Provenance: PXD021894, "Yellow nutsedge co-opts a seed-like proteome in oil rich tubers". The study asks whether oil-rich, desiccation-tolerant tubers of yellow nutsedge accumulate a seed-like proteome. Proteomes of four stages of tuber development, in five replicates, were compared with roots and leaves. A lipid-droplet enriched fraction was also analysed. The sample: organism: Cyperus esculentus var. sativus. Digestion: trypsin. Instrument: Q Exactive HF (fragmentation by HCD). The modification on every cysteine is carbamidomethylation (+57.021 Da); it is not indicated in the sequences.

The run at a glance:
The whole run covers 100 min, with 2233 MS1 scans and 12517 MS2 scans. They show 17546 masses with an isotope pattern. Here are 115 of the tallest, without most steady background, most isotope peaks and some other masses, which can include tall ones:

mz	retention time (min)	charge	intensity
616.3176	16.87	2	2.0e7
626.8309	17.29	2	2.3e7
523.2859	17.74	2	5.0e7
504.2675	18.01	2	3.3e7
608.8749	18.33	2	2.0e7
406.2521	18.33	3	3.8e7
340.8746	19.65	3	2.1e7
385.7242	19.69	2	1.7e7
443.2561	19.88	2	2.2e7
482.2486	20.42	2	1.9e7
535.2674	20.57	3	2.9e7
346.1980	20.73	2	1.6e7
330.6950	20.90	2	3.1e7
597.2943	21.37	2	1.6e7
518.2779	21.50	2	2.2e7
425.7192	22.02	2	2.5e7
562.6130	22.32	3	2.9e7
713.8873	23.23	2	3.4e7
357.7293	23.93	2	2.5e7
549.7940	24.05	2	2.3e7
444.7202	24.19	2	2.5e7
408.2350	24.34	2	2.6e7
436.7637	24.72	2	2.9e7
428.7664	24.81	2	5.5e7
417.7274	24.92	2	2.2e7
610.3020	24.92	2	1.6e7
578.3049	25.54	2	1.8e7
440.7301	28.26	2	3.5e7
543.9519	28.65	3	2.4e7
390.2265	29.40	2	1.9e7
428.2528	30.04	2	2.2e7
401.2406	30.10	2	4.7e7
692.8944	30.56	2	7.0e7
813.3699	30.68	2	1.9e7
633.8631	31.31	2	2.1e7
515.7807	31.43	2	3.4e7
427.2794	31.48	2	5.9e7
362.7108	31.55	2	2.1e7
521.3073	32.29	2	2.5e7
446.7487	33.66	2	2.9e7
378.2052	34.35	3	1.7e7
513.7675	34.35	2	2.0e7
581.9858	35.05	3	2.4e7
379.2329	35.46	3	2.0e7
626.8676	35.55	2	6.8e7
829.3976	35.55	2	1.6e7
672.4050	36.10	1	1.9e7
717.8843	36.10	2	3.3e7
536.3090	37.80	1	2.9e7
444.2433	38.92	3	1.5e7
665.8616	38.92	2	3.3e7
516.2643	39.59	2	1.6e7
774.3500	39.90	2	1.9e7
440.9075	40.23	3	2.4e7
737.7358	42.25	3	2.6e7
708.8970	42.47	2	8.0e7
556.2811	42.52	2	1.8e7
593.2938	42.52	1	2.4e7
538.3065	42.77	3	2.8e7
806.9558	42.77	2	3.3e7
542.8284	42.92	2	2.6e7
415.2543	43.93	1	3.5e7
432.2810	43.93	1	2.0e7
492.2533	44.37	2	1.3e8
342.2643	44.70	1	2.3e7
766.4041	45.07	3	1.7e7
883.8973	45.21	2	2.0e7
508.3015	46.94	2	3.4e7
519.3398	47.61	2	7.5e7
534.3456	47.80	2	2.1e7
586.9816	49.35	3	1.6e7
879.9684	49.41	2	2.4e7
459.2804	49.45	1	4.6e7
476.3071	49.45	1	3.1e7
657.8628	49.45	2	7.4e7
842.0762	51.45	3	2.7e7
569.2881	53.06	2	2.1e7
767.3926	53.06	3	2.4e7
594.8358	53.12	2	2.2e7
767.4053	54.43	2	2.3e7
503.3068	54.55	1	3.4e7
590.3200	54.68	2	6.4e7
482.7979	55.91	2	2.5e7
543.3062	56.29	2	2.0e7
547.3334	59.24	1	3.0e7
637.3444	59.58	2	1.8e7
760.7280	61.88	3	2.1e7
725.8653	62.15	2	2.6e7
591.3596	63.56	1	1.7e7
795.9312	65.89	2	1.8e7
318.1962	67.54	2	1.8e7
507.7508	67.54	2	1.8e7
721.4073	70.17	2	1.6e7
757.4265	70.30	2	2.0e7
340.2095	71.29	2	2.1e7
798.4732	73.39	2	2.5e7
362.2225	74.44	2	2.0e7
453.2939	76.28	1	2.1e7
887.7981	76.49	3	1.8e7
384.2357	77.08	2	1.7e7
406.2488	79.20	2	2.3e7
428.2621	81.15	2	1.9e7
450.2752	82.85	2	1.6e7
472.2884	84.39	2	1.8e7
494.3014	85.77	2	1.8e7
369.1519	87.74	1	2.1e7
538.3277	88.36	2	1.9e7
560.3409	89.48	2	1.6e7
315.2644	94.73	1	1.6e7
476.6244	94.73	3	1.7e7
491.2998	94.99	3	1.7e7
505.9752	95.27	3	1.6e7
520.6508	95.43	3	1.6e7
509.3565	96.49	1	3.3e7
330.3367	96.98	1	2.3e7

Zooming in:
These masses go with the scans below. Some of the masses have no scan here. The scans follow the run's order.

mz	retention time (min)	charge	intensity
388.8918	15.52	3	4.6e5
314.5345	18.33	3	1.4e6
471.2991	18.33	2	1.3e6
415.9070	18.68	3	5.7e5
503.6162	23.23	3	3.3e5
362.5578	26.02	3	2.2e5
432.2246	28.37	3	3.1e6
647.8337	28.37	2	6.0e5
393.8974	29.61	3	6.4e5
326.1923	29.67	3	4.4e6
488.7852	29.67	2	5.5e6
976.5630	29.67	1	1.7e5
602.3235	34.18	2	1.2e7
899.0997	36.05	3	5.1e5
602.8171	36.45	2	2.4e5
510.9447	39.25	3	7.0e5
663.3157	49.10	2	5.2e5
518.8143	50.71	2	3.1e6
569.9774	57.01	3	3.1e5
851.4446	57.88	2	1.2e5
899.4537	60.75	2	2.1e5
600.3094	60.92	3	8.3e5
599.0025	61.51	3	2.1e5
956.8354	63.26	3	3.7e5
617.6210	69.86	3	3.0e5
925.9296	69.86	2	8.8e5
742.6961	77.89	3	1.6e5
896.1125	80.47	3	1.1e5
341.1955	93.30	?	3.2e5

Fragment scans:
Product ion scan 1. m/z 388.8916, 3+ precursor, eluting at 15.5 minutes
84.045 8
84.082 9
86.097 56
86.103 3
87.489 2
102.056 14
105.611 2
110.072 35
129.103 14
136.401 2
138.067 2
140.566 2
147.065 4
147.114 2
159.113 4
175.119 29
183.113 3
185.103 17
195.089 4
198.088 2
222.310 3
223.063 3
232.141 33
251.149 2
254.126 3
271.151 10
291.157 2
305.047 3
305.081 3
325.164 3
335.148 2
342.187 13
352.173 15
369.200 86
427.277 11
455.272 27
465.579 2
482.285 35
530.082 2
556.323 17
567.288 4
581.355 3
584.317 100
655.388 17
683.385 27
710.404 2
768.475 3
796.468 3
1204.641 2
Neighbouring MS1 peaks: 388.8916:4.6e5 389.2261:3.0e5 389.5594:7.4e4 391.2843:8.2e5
Annotation:
- 84.045: imm. E-H2O
- 86.097: imm. L/I
- 102.056: imm. E
- 110.072: imm. H
- 175.119: y1
- 185.103: y3 2+
- 195.089: internal HG
- 232.141: y2
- 251.149: internal IH
- 254.126: b2-NH3
- 271.151: b2
- 325.164: b3-NH3
- 342.187: b3
- 352.173: y3-NH3
- 369.200: y3
- 427.277: a4
- 455.272: b4
- 482.285: y4
- 556.323: a5
- 567.288: b5-NH3
- 581.355: y5
- 584.317: b5
- 655.388: a6
- 683.385: b6
- 768.475: a7
- 796.468: b7
Candidates, best first: {"NRALEVIHGR": "99%"}

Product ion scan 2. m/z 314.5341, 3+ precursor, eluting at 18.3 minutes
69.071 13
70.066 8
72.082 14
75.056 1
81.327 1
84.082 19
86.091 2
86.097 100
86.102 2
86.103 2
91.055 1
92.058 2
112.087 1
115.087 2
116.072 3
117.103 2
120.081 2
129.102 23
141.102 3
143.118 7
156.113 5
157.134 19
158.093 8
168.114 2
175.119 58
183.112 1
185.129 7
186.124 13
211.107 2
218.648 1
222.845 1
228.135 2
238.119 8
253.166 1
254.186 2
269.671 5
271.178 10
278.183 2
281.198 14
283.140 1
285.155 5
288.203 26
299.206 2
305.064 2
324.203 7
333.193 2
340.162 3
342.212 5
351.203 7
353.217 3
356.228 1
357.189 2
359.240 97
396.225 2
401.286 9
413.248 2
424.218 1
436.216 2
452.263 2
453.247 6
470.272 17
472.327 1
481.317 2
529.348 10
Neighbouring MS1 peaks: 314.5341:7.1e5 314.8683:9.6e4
Annotation:
- 84.082: imm. K-NH3
- 86.097: imm. L/I
- 112.087: imm. R-NH3
- 141.102: b3-H2O 2+
- 157.134: internal IA-CO
- 158.093: y1-NH3
- 168.114: b2-H2O
- 175.119: y1
- 185.129: internal IA
- 186.124: b2
- 228.135: internal LN
- 271.178: y2-NH3
- 281.198: b3-H2O
- 285.155: internal LNG
- 288.203: y2
- 299.206: b3
- 342.212: y3-NH3
- 356.228: internal KLN
- 359.240: y3
- 396.225: b4-NH3
- 413.248: b4
- 452.263: b5-H2O
- 453.247: b5-NH3
- 470.272: b5
- 472.327: y4
- 529.348: y5
Candidates, best first: {"GKLNGIALR": "99%"}

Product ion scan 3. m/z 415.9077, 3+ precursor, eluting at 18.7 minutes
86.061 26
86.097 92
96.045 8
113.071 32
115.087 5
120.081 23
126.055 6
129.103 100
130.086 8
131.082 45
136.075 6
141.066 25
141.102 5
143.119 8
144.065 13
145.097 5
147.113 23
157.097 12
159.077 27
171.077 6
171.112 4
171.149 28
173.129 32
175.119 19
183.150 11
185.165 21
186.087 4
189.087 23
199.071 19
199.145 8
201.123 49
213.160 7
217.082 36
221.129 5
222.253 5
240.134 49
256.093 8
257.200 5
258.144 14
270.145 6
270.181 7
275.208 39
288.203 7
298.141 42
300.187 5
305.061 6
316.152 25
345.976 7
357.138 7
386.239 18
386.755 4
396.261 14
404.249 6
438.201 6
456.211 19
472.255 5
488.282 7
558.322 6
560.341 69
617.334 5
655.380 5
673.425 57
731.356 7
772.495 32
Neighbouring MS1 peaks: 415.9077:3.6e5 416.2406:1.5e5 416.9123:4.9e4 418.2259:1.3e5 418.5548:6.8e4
Annotation:
- 86.097: imm. L/I
- 129.103: y1-H2O
- 130.086: y1-NH3
- 131.082: a2
- 141.066: b2-H2O
- 147.113: y1
- 159.077: b2
- 256.093: b3-H2O
- 257.200: y2-H2O
- 270.181: internal VLG
- 275.208: y2
- 298.141: internal DTV-H2O
- 316.152: internal DTV
- 357.138: b4-H2O
- 386.239: y3-H2O
- 386.755: y7 2+
- 404.249: y3
- 456.211: b5-H2O
- 560.341: y5
- 673.425: y6
- 772.495: y7
Candidates, best first: {"GTDTVVLGVEKK": "99%"}

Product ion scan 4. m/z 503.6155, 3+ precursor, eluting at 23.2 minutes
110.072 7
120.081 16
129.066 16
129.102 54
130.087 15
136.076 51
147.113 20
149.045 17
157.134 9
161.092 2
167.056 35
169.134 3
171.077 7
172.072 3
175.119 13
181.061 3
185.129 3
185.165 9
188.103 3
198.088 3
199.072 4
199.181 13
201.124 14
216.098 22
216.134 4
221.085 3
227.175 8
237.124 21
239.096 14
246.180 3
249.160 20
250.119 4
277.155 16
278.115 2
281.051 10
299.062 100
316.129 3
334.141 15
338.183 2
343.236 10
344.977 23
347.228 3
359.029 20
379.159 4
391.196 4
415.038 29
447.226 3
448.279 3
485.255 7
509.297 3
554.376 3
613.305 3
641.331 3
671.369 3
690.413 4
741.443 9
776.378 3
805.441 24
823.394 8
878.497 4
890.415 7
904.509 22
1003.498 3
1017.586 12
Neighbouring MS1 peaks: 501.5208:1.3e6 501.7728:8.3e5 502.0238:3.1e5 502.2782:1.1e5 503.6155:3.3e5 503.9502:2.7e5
Annotation:
- 129.102: y1-H2O
- 130.087: y1-NH3
- 136.076: imm. Y
- 147.113: y1
- 188.103: a2
- 198.088: b2-H2O
- 199.072: b2-NH3
- 216.098: b2
- 246.180: y2
- 347.228: y3
- 379.159: b3
- 391.196: internal NYL
- 448.279: y4
- 509.297: y9 2+
- 690.413: y6
- 805.441: y7
- 904.509: y8
- 1017.586: y9
Candidates, best first: {"TNYLIVDNKTTVK": "99%"}

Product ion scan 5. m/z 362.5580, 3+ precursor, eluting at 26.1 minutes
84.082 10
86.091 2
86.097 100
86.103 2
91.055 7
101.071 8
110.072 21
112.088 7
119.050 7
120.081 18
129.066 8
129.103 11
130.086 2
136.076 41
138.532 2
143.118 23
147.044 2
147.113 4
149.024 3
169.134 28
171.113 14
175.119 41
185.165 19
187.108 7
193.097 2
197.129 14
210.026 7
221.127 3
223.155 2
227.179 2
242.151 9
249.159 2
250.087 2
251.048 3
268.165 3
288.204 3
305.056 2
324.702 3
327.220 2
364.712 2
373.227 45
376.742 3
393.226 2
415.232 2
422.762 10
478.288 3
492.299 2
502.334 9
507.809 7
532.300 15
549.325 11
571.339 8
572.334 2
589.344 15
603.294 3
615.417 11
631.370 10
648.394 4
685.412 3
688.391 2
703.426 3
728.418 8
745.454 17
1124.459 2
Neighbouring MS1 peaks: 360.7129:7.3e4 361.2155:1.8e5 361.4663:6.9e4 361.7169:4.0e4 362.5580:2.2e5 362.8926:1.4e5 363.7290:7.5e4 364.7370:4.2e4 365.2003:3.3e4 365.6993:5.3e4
Annotation:
- 86.097: imm. L/I
- 101.071: a2
- 112.088: imm. R-NH3
- 120.081: imm. F
- 129.066: b2
- 143.118: internal GI-CO
- 169.134: internal VP-CO
- 171.113: internal GI
- 175.119: y1
- 197.129: internal VP
- 242.151: b3
- 268.165: internal PVA
- 324.702: y5 2+
- 364.712: y6-NH3 2+
- 373.227: y6 2+
- 415.232: internal PVAF
- 422.762: y7 2+
- 478.288: y3
- 507.809: y9 2+
- 532.300: y4-NH3
- 549.325: y4
- 571.339: internal PVAFR
- 631.370: y5-NH3
- 648.394: y5
- 728.418: y6-NH3
- 745.454: y6
Candidates, best first: {"AGIVPVAFRR": "99%"}

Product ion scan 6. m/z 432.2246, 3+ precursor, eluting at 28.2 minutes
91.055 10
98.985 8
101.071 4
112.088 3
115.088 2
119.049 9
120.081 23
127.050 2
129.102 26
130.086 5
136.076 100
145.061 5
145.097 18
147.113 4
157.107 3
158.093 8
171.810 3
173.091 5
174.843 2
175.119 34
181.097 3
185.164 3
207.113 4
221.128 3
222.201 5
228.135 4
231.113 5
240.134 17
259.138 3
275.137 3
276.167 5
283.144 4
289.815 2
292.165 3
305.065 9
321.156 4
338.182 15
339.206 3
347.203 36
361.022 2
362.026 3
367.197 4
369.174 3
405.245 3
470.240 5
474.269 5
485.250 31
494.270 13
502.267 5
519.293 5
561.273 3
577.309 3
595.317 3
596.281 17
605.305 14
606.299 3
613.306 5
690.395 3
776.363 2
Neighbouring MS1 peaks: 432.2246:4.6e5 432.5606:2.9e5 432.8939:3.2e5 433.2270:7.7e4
Annotation:
- 101.071: imm. Q
- 112.088: imm. R-NH3
- 120.081: imm. F
- 136.076: imm. Y
- 157.107: y1-H2O
- 158.093: y1-NH3
- 175.119: y1
- 228.135: internal IN
- 275.137: b2-NH3
- 292.165: b2
- 321.156: y2-NH3
- 338.182: y2
- 405.245: b3
- 470.240: b7-H2O 2+
- 485.250: y3
- 502.267: b4-NH3
- 519.293: b4
- 596.281: y4-NH3
- 613.306: y4
- 776.363: y5
Candidates, best first: {"YKINYQFYR": "99%"}

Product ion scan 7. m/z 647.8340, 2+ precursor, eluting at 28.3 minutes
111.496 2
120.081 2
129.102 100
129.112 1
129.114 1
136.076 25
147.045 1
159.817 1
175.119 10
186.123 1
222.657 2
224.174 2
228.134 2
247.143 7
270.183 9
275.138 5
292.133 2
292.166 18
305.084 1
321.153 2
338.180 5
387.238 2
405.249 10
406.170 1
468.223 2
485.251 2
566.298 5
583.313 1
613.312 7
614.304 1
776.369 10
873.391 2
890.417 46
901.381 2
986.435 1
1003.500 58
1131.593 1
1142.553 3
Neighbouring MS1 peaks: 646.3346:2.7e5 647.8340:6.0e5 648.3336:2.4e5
The same neutral mass as scan 6, in a different charge state and at about the same time. Shared peaks include that scan's b2, b3, y1, y2, y3, y4 and y5.
Annotation:
- 120.081: imm. F
- 129.114: imm. R
- 136.076: imm. Y
- 175.119: y1
- 228.134: internal IN
- 275.138: b2-NH3
- 292.166: b2
- 321.153: y2-NH3
- 338.180: y2
- 387.238: b3-H2O
- 405.249: b3
- 406.170: internal NYQ
- 468.223: y3-NH3
- 485.251: y3
- 566.298: y8 2+
- 613.312: y4
- 776.369: y5
- 873.391: y6-NH3
- 890.417: y6
- 1003.500: y7
- 1131.593: y8
Candidates, best first: {"YKINYQFYR": "99%"}

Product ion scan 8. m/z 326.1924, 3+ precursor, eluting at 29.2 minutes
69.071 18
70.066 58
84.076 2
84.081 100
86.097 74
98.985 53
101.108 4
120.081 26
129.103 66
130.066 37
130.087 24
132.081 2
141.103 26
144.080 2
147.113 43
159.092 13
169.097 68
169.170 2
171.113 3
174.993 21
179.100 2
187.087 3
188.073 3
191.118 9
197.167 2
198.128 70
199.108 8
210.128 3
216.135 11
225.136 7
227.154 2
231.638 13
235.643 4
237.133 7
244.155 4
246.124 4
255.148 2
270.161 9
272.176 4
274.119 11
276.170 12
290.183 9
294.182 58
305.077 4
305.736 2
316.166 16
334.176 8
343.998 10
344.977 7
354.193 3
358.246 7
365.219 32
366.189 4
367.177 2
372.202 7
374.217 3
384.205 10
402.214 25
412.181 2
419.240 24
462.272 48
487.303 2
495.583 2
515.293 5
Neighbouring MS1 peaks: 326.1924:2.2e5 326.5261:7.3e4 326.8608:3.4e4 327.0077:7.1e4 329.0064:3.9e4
Annotation:
- 70.066: imm. P
- 84.081: imm. K-NH3
- 86.097: imm. L/I
- 101.108: a1
- 120.081: imm. F
- 129.103: y1-H2O
- 130.087: y1-NH3
- 141.103: internal PA-CO
- 147.113: y1
- 159.092: imm. W
- 169.097: internal PA
- 199.108: b2-NH3
- 216.135: b2
- 231.638: y4 2+
- 246.124: internal SW-CO
- 274.119: internal SW
- 276.170: y2-H2O
- 294.182: y2
- 316.166: internal PAF
- 365.219: y3
- 374.217: a3
- 384.205: b3-H2O
- 402.214: b3
- 462.272: y4
- 487.303: a4
- 515.293: b4
Candidates, best first: {"KSWIPAFK": "99%"}

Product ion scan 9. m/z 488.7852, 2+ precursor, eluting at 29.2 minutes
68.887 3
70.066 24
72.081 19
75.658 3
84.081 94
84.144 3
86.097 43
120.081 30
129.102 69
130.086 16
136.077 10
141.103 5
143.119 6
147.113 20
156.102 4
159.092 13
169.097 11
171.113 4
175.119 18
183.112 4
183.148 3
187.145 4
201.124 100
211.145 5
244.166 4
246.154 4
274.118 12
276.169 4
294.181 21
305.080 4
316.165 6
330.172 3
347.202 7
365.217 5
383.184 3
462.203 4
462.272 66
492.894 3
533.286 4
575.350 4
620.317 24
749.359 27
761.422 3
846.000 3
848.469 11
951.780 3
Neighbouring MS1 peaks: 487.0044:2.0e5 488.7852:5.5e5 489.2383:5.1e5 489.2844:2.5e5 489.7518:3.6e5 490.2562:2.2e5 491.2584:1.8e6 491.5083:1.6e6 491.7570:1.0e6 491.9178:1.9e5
The same neutral mass as scan 8, at another charge and at about the same time. The peaks in common include scan 8's y1, y2, y3 and y4.
Annotation:
- 70.066: imm. P
- 84.081: imm. K-NH3
- 86.097: imm. L/I
- 120.081: imm. F
- 129.102: y1-H2O
- 130.086: y1-NH3
- 147.113: y1
- 159.092: imm. W
- 276.169: y2-H2O
- 294.181: y2
- 316.165: internal PAF
- 365.217: y3
- 462.272: y4
- 575.350: y5
- 761.422: y6
- 848.469: y7
Candidates, best first: {"KSWIPAFK": "99%"}

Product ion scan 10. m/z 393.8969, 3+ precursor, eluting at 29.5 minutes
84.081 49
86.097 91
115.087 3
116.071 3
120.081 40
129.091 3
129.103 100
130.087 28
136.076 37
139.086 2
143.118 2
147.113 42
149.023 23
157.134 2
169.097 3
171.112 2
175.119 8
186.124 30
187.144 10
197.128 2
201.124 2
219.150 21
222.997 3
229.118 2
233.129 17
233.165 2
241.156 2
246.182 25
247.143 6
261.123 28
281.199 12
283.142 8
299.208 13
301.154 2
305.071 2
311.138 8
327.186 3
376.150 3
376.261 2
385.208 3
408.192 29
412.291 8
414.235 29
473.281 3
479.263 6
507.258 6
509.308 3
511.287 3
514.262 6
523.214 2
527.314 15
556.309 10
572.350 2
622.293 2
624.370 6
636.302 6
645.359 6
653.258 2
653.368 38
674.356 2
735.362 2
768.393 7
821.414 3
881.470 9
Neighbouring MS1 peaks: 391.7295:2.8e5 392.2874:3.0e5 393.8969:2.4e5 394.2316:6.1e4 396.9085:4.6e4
Annotation:
- 84.081: imm. K-NH3
- 86.097: imm. L/I
- 120.081: imm. F
- 129.103: y1-H2O
- 130.087: y1-NH3
- 136.076: imm. Y
- 143.118: a2
- 147.113: y1
- 171.112: b2
- 186.124: internal GK
- 197.128: y3 2+
- 201.124: internal ID-CO
- 219.150: internal FV-CO
- 229.118: internal ID
- 233.129: internal PY-CO
- 246.182: y2
- 247.143: internal FV
- 261.123: internal PY
- 281.199: b3-H2O
- 283.142: internal YF-CO
- 299.208: b3
- 311.138: internal YF
- 327.186: y5 2+
- 376.150: internal DPY
- 385.208: b7-H2O 2+
- 408.192: internal PYF
- 412.291: b4
- 414.235: internal GKID
- 507.258: internal PYFV
- 509.308: b5-H2O
- 523.214: internal DPYF
- 527.314: b5
- 556.309: y4
- 624.370: b6
- 653.368: y5
- 768.393: y6
- 881.470: y7
Candidates, best first: {"LGKIDPYFVK": "99%"}

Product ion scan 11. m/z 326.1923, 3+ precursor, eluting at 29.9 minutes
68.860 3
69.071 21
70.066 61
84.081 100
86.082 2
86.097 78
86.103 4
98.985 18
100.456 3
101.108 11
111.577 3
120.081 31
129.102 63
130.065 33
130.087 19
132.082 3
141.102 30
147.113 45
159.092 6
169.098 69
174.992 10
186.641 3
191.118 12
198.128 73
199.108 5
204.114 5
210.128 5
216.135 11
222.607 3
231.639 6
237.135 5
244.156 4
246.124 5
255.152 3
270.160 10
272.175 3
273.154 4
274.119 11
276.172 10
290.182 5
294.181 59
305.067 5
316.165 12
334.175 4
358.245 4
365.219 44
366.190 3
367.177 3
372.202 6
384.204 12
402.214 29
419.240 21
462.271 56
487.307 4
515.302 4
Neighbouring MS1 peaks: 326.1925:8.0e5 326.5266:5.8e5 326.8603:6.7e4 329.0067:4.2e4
The same precursor as scan 8. The peaks in common include that scan's b2, b3, b4, y1, y2, y3, y4 and y4 2+.
Annotation:
- 70.066: imm. P
- 84.081: imm. K-NH3
- 86.097: imm. L/I
- 101.108: a1
- 120.081: imm. F
- 129.102: y1-H2O
- 130.087: y1-NH3
- 141.102: internal PA-CO
- 147.113: y1
- 159.092: imm. W
- 169.098: internal PA
- 199.108: b2-NH3
- 216.135: b2
- 231.639: y4 2+
- 246.124: internal SW-CO
- 274.119: internal SW
- 276.172: y2-H2O
- 294.181: y2
- 316.165: internal PAF
- 365.219: y3
- 384.204: b3-H2O
- 402.214: b3
- 462.271: y4
- 487.307: a4
- 515.302: b4
Candidates, best first: {"KSWIPAFK": "99%"}

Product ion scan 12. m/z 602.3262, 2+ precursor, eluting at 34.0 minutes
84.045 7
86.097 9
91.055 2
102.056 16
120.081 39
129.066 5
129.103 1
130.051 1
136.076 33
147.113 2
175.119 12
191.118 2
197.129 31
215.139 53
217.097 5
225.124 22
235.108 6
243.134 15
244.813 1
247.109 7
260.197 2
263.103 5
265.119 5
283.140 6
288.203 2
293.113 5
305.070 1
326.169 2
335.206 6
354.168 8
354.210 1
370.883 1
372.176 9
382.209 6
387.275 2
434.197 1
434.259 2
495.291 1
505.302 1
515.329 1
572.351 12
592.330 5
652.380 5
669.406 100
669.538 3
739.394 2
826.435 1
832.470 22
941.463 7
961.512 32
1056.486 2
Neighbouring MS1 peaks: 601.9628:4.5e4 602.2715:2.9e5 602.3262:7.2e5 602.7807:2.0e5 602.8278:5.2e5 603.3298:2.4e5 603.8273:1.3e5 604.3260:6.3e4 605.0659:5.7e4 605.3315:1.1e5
Annotation:
- 84.045: imm. E-H2O
- 86.097: imm. L/I
- 102.056: a1
- 136.076: imm. Y
- 175.119: y1
- 215.139: a2
- 225.124: b2-H2O
- 243.134: b2
- 265.119: internal EY-CO
- 283.140: internal PGQ
- 288.203: y2
- 293.113: internal EY
- 335.206: y6 2+
- 354.168: b3-H2O
- 372.176: b3
- 382.209: internal PGQV
- 387.275: y3
- 495.291: internal PGQVL
- 515.329: y4
- 572.351: y5
- 652.380: y6-NH3
- 669.406: y6
- 832.470: y7
- 961.512: y8
Candidates, best first: {"EIEYPGQVLR": "99%"}

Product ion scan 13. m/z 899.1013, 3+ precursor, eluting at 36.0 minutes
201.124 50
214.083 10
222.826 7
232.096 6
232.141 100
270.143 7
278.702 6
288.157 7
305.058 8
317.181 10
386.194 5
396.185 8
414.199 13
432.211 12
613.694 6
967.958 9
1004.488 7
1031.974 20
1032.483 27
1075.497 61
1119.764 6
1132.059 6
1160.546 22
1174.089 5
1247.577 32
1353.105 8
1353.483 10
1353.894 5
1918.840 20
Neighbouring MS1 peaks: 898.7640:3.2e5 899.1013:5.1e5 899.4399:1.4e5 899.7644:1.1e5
Annotation:
- 201.124: b2
- 232.141: y2
- 270.143: b3-H2O
- 288.157: b3
- 414.199: b5-H2O
- 432.211: b5
- 967.958: y17 2+
- 1031.974: y19 2+
- 1032.483: y19 2+ 13C
- 1075.497: y20 2+
- 1132.059: y21 2+
- 1160.546: y22 2+
- 1247.577: y24 2+
Candidates, best first: {"TVSSGISGASYYTGTFNTVNRSPDGR with an M+1 precursor": "90%"}

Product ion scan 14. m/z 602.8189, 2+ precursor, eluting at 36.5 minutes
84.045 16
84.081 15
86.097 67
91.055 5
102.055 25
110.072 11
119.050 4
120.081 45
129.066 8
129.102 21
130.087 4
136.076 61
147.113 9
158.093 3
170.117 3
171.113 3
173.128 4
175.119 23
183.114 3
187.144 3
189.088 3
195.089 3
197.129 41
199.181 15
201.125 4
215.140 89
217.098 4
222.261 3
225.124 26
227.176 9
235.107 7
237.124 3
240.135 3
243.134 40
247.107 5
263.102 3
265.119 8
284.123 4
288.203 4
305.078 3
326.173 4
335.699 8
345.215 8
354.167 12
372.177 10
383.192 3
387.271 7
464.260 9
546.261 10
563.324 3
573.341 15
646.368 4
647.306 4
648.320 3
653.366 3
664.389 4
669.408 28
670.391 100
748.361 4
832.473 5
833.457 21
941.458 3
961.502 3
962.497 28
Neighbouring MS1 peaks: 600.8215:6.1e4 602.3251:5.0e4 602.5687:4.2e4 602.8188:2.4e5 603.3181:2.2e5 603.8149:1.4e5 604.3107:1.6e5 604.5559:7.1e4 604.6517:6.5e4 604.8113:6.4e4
Against scan 12, the neutral mass is about 0.99 Da heavier. Recurring here: that scan's b2, b3, y1, y2 and y3. Moved by the same mass, divided by the ion's charge: scan 12's y5 to 573.341, y6 to 670.391, y6 2+ to 335.699, y7 to 833.457, y8 to 962.497.
Annotation:
- 84.045: imm. E-H2O
- 86.097: imm. L/I
- 102.055: a1
- 136.076: imm. Y
- 158.093: y1-NH3
- 175.119: y1
- 215.140: a2
- 225.124: b2-H2O
- 243.134: b2
- 284.123: internal PGQ[+0.9840]
- 288.203: y2
- 335.699: y6 2+
- 354.167: b3-H2O
- 372.177: b3
- 383.192: internal PGQ[+0.9840]V
- 387.271: y3
- 573.341: y5
- 653.366: y6-NH3
- 670.391: y6
- 833.457: y7
- 962.497: y8
Candidates, best first: {"EIEYPGQ[+0.9840]VLR": "95%"}

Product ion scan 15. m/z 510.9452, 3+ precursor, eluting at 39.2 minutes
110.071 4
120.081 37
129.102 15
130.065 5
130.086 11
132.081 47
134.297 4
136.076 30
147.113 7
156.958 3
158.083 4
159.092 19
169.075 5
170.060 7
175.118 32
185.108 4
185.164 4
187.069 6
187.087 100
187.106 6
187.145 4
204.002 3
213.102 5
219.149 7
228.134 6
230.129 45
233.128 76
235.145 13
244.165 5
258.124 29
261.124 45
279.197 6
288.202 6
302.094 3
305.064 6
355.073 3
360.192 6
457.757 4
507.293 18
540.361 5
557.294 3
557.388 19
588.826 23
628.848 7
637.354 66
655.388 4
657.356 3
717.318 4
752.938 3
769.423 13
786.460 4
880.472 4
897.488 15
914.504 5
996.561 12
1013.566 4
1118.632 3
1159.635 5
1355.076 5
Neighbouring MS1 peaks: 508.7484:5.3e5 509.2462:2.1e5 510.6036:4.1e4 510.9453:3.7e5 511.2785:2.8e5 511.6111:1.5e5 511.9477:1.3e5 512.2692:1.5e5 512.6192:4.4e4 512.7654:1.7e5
Annotation:
- 136.076: imm. Y
- 159.092: imm. W
- 175.118: y1
- 228.134: internal VQ
- 230.129: a2
- 233.128: internal PY-CO
- 258.124: b2
- 261.124: internal PY
- 279.197: y4 2+
- 288.202: y2
- 360.192: internal PYV
- 457.757: y7 2+
- 507.293: y8 2+
- 540.361: y4-NH3
- 557.388: y4
- 588.826: y9 2+
- 628.848: y10-NH3 2+
- 637.354: y10 2+
- 655.388: y5-NH3
- 717.318: internal PYVQND
- 769.423: y6-NH3
- 786.460: y6
- 897.488: y7-NH3
- 914.504: y7
- 996.561: y8-NH3
- 1013.566: y8
- 1159.635: y9-NH3
Candidates, best first: {"AWPYVQNDLRLR": "99%"}

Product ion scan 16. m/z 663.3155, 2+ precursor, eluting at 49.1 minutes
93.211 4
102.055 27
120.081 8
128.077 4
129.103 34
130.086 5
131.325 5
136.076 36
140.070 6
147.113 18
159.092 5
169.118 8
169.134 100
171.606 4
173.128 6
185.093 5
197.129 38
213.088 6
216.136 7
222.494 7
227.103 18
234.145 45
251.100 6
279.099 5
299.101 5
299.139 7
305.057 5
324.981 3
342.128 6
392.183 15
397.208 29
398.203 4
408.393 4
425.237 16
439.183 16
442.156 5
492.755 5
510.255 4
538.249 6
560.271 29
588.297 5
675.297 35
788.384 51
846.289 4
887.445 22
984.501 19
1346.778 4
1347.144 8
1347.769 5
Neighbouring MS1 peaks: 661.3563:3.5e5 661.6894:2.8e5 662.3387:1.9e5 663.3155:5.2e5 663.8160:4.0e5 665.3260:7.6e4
Annotation:
- 102.055: imm. E
- 129.103: y1-H2O
- 130.086: y1-NH3
- 136.076: imm. Y
- 147.113: y1
- 169.134: internal PV-CO
- 185.093: a2
- 197.129: internal PV
- 213.088: b2
- 216.136: y2-H2O
- 227.103: internal EP
- 234.145: y2
- 251.100: internal YS
- 279.099: internal DY
- 342.128: b3
- 392.183: internal IDY
- 397.208: y3
- 425.237: internal PVID
- 439.183: b4
- 492.755: y8 2+
- 510.255: a5
- 538.249: b5
- 560.271: y4
- 675.297: y5
- 788.384: y6
- 887.445: y7
- 984.501: y8
Candidates, best first: {"[-17.0265]-QTEPVIDYYSK": "99%"}

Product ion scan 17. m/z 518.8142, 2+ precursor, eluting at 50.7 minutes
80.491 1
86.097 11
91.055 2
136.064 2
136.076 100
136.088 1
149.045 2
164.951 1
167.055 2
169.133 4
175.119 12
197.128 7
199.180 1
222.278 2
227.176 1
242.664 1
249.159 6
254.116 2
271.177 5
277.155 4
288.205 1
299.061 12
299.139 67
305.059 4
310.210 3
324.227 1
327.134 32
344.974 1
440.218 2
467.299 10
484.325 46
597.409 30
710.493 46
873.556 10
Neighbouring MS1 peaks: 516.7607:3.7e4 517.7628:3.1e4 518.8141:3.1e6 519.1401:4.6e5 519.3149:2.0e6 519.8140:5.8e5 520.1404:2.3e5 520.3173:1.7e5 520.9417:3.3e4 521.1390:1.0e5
Annotation:
- 86.097: imm. L/I
- 136.076: imm. Y
- 169.133: internal PV-CO
- 175.119: y1
- 197.128: internal PV
- 199.180: internal IL-CO
- 227.176: internal IL
- 242.664: y4 2+
- 249.159: internal YI-CO
- 271.177: y2-NH3
- 277.155: internal YI
- 288.205: y2
- 299.139: a2
- 310.210: internal LPV
- 324.227: internal ILP
- 327.134: b2
- 440.218: b3
- 467.299: y4-NH3
- 484.325: y4
- 597.409: y5
- 710.493: y6
- 873.556: y7
Candidates, best first: {"YYILPVIR": "99%"}

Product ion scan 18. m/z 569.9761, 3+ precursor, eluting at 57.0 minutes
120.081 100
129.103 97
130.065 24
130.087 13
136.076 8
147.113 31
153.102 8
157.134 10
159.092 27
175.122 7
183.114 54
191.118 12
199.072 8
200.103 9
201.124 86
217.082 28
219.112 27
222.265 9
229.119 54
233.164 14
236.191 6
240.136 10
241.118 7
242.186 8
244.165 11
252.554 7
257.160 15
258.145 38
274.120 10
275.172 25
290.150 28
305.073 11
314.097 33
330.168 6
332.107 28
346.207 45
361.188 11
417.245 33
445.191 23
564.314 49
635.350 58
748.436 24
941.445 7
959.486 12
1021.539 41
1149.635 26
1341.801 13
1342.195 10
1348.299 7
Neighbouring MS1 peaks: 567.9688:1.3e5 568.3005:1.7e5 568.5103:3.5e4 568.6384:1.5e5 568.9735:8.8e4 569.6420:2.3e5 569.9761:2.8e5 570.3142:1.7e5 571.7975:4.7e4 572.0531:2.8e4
Annotation:
- 120.081: imm. F
- 129.103: y1-H2O
- 130.087: y1-NH3
- 147.113: y1
- 159.092: imm. W
- 191.118: internal AF-CO
- 199.072: internal SE-H2O
- 200.103: internal AQ
- 201.124: a2
- 217.082: internal SE
- 219.112: internal AF
- 229.119: b2
- 242.186: internal IK
- 257.160: y2-H2O
- 258.145: y2-NH3
- 274.120: internal SW
- 275.172: y2
- 290.150: internal AFA
- 314.097: internal DSE-H2O
- 330.168: internal SEI
- 332.107: internal DSE
- 346.207: y3
- 361.188: internal AFAA
- 417.245: y4
- 445.191: b4
- 564.314: y5
- 635.350: y6
- 748.436: y7
- 959.486: b8
- 1021.539: y9
- 1149.635: y10
Candidates, best first: {"LDSEIKSWLAFAAQK with an M+1 precursor": "99%"}

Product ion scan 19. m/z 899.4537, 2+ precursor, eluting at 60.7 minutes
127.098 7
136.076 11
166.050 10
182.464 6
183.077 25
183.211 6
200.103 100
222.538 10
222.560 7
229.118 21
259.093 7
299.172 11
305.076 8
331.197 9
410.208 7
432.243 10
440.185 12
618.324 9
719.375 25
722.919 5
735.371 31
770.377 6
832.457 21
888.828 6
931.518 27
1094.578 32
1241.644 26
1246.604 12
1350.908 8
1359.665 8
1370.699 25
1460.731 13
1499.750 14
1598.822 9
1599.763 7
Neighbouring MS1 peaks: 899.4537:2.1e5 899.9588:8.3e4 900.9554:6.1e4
Annotation:
- 136.076: imm. Y
- 183.077: b2-NH3
- 200.103: b2
- 229.118: internal VE
- 259.093: internal EE
- 299.172: b3
- 331.197: y3
- 410.208: b4-H2O
- 432.243: y4
- 440.185: internal EFY
- 618.324: y5
- 719.375: y6
- 832.457: y7
- 931.518: y8
- 1094.578: y9
- 1241.644: y10
- 1370.699: y11
- 1499.750: y12
- 1598.822: y13
Candidates, best first: {"AQVEEFYVITWTSPK": "99%"}

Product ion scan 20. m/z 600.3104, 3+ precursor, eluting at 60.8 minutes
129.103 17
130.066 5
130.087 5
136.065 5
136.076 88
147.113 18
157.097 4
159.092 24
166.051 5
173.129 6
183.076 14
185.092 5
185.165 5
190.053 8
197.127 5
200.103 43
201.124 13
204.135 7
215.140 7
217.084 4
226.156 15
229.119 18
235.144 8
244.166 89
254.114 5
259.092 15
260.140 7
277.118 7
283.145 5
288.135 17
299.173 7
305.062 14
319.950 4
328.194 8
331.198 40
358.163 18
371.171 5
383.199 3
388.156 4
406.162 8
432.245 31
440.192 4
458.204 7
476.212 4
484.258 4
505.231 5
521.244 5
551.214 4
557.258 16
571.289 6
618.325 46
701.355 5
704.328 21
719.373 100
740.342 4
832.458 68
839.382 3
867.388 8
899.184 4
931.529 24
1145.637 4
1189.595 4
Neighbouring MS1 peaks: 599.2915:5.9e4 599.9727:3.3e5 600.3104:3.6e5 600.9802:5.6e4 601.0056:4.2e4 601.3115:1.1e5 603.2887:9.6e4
Annotation:
- 129.103: y1-H2O
- 130.087: y1-NH3
- 136.076: imm. Y
- 147.113: y1
- 157.097: y3-H2O 2+
- 159.092: imm. W
- 183.076: b2-NH3
- 185.092: internal SP
- 197.127: internal IT-H2O
- 200.103: b2
- 201.124: internal VE-CO
- 215.140: internal IT
- 226.156: y2-H2O
- 229.119: internal VE
- 244.166: y2
- 259.092: internal EE
- 260.140: internal TW-CO
- 277.118: internal EF
- 288.135: internal TW
- 299.173: b3
- 331.198: y3
- 358.163: internal VEE
- 406.162: internal EEF
- 432.245: y4
- 476.212: internal TWTS
- 505.231: internal VEEF
- 557.258: b5
- 618.325: y5
- 704.328: b6
- 719.373: y6
- 832.458: y7
- 867.388: b7
- 931.529: y8
Candidates, best first: {"AQVEEFYVITWTSPK with an M+1 precursor": "99%"}

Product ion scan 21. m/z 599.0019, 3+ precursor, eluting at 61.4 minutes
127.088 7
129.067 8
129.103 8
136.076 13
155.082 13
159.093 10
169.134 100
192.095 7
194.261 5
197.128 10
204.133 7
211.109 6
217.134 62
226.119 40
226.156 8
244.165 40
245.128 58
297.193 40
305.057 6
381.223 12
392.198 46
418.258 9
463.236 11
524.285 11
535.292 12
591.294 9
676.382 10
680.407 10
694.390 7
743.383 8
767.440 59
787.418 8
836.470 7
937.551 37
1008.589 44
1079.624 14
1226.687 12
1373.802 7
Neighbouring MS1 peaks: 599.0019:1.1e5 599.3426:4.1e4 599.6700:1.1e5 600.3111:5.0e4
Annotation:
- 127.088: internal GP-CO
- 129.067: b2
- 129.103: y1-H2O
- 155.082: internal GP
- 169.134: internal PV-CO
- 197.128: internal PV
- 217.134: internal PF-CO
- 226.119: b3
- 226.156: y2-H2O
- 244.165: y2
- 245.128: internal PF
- 297.193: y5 2+
- 381.223: y3
- 392.198: internal PFF
- 463.236: internal PFFA
- 591.294: internal PFFAAG
- 680.407: y6
- 767.440: y7
- 787.418: b8
- 937.551: y9
- 1008.589: y10
- 1079.624: y11
- 1226.687: y12
Candidates, best first: {"AGPVPFFAAGISSVLHPK": "99%"}

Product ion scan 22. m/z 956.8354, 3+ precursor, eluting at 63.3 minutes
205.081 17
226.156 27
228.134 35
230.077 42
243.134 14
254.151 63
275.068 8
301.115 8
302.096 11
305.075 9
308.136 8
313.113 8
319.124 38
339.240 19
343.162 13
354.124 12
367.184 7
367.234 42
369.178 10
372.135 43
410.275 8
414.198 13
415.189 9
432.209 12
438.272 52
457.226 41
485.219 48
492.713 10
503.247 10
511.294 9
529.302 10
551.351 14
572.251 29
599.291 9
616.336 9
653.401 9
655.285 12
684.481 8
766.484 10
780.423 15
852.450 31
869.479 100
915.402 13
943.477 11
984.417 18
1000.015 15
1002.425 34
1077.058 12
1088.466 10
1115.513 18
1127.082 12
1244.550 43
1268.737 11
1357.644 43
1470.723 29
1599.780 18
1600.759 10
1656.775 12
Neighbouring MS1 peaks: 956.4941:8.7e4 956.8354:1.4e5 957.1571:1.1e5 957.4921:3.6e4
Annotation:
- 205.081: y2
- 228.134: internal LN
- 230.077: internal ND
- 243.134: internal LE
- 254.151: internal PGV
- 301.115: y3-H2O
- 302.096: y3-NH3
- 308.136: b3-CH4SO
- 319.124: y3
- 343.162: internal LND
- 354.124: b3-H2O
- 367.234: internal LPGV
- 372.135: b3
- 414.198: y4-H2O
- 415.189: y4-NH3
- 432.209: y4
- 438.272: internal PGVLA
- 457.226: a4
- 485.219: b4
- 492.713: b11-H2O 2+
- 503.247: y5
- 572.251: b5
- 616.336: y6
- 655.285: b6-H2O
- 852.450: y9-NH3
- 869.479: y9
- 915.402: b10
- 943.477: b19 2+
- 984.417: b11-H2O
- 1000.015: b20 2+
- 1002.425: b11
- 1077.058: b22 2+
- 1115.513: b12
- 1244.550: b13
- 1268.737: y13
- 1357.644: b14
- 1470.723: b15
- 1599.780: b16
- 1656.775: b17
Candidates, best first: {"M[+15.9949]SHISTGGGASLELLEGKTLPGVLALNDA with an M+1 precursor": "95%"}

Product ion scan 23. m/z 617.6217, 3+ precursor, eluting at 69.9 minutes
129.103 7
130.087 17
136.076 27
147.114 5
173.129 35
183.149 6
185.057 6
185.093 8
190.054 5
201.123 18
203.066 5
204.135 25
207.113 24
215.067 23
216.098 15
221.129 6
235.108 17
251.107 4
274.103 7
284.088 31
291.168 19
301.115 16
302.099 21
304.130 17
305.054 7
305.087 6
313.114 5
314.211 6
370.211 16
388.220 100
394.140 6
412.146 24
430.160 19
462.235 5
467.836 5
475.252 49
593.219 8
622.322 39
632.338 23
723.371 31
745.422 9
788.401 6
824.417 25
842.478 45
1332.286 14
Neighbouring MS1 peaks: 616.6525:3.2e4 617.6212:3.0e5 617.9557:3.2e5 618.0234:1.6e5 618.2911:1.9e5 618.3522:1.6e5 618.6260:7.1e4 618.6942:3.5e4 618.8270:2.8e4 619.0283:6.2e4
Annotation:
- 129.103: y1-H2O
- 130.087: y1-NH3
- 136.076: imm. Y
- 147.114: y1
- 173.129: internal SL-CO
- 185.057: internal DS-H2O
- 185.093: internal SP
- 201.123: internal SL
- 203.066: internal DS
- 204.135: y2
- 207.113: internal SF-CO
- 215.067: b2
- 216.098: internal SQ
- 235.108: internal SF
- 274.103: a3
- 284.088: b3-H2O
- 291.168: y3
- 302.099: b3
- 370.211: y4-H2O
- 388.220: y4
- 412.146: b4-H2O
- 430.160: b4
- 475.252: y5
- 593.219: b5
- 622.322: y6
- 723.371: y7
- 824.417: y8
Candidates, best first: {"[+42.0106]-GDSQYSFSLTTFSPSGK": "99%"}

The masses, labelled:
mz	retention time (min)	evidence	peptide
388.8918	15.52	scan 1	NRALEVIHGR
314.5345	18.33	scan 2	GKLNGIALR
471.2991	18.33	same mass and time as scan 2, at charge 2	GKLNGIALR
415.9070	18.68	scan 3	GTDTVVLGVEKK
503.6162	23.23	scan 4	TNYLIVDNKTTVK
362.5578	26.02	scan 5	AGIVPVAFRR
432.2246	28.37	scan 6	YKINYQFYR
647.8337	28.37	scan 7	YKINYQFYR
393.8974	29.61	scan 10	LGKIDPYFVK
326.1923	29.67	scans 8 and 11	KSWIPAFK
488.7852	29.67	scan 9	KSWIPAFK
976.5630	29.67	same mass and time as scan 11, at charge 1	KSWIPAFK
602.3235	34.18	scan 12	EIEYPGQVLR
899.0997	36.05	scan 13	TVSSGISGASYYTGTFNTVNRSPDGR with an M+1 precursor
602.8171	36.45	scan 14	EIEYPGQ[+0.9840]VLR
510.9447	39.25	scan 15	AWPYVQNDLRLR
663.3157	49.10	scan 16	[-17.0265]-QTEPVIDYYSK
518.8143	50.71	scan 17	YYILPVIR
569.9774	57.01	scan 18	LDSEIKSWLAFAAQK with an M+1 precursor
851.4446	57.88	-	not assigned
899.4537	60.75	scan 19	AQVEEFYVITWTSPK
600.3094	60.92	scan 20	AQVEEFYVITWTSPK with an M+1 precursor
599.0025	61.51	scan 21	AGPVPFFAAGISSVLHPK
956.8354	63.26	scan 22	M[+15.9949]SHISTGGGASLELLEGKTLPGVLALNDA with an M+1 precursor
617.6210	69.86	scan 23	[+42.0106]-GDSQYSFSLTTFSPSGK
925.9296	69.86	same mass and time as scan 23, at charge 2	[+42.0106]-GDSQYSFSLTTFSPSGK
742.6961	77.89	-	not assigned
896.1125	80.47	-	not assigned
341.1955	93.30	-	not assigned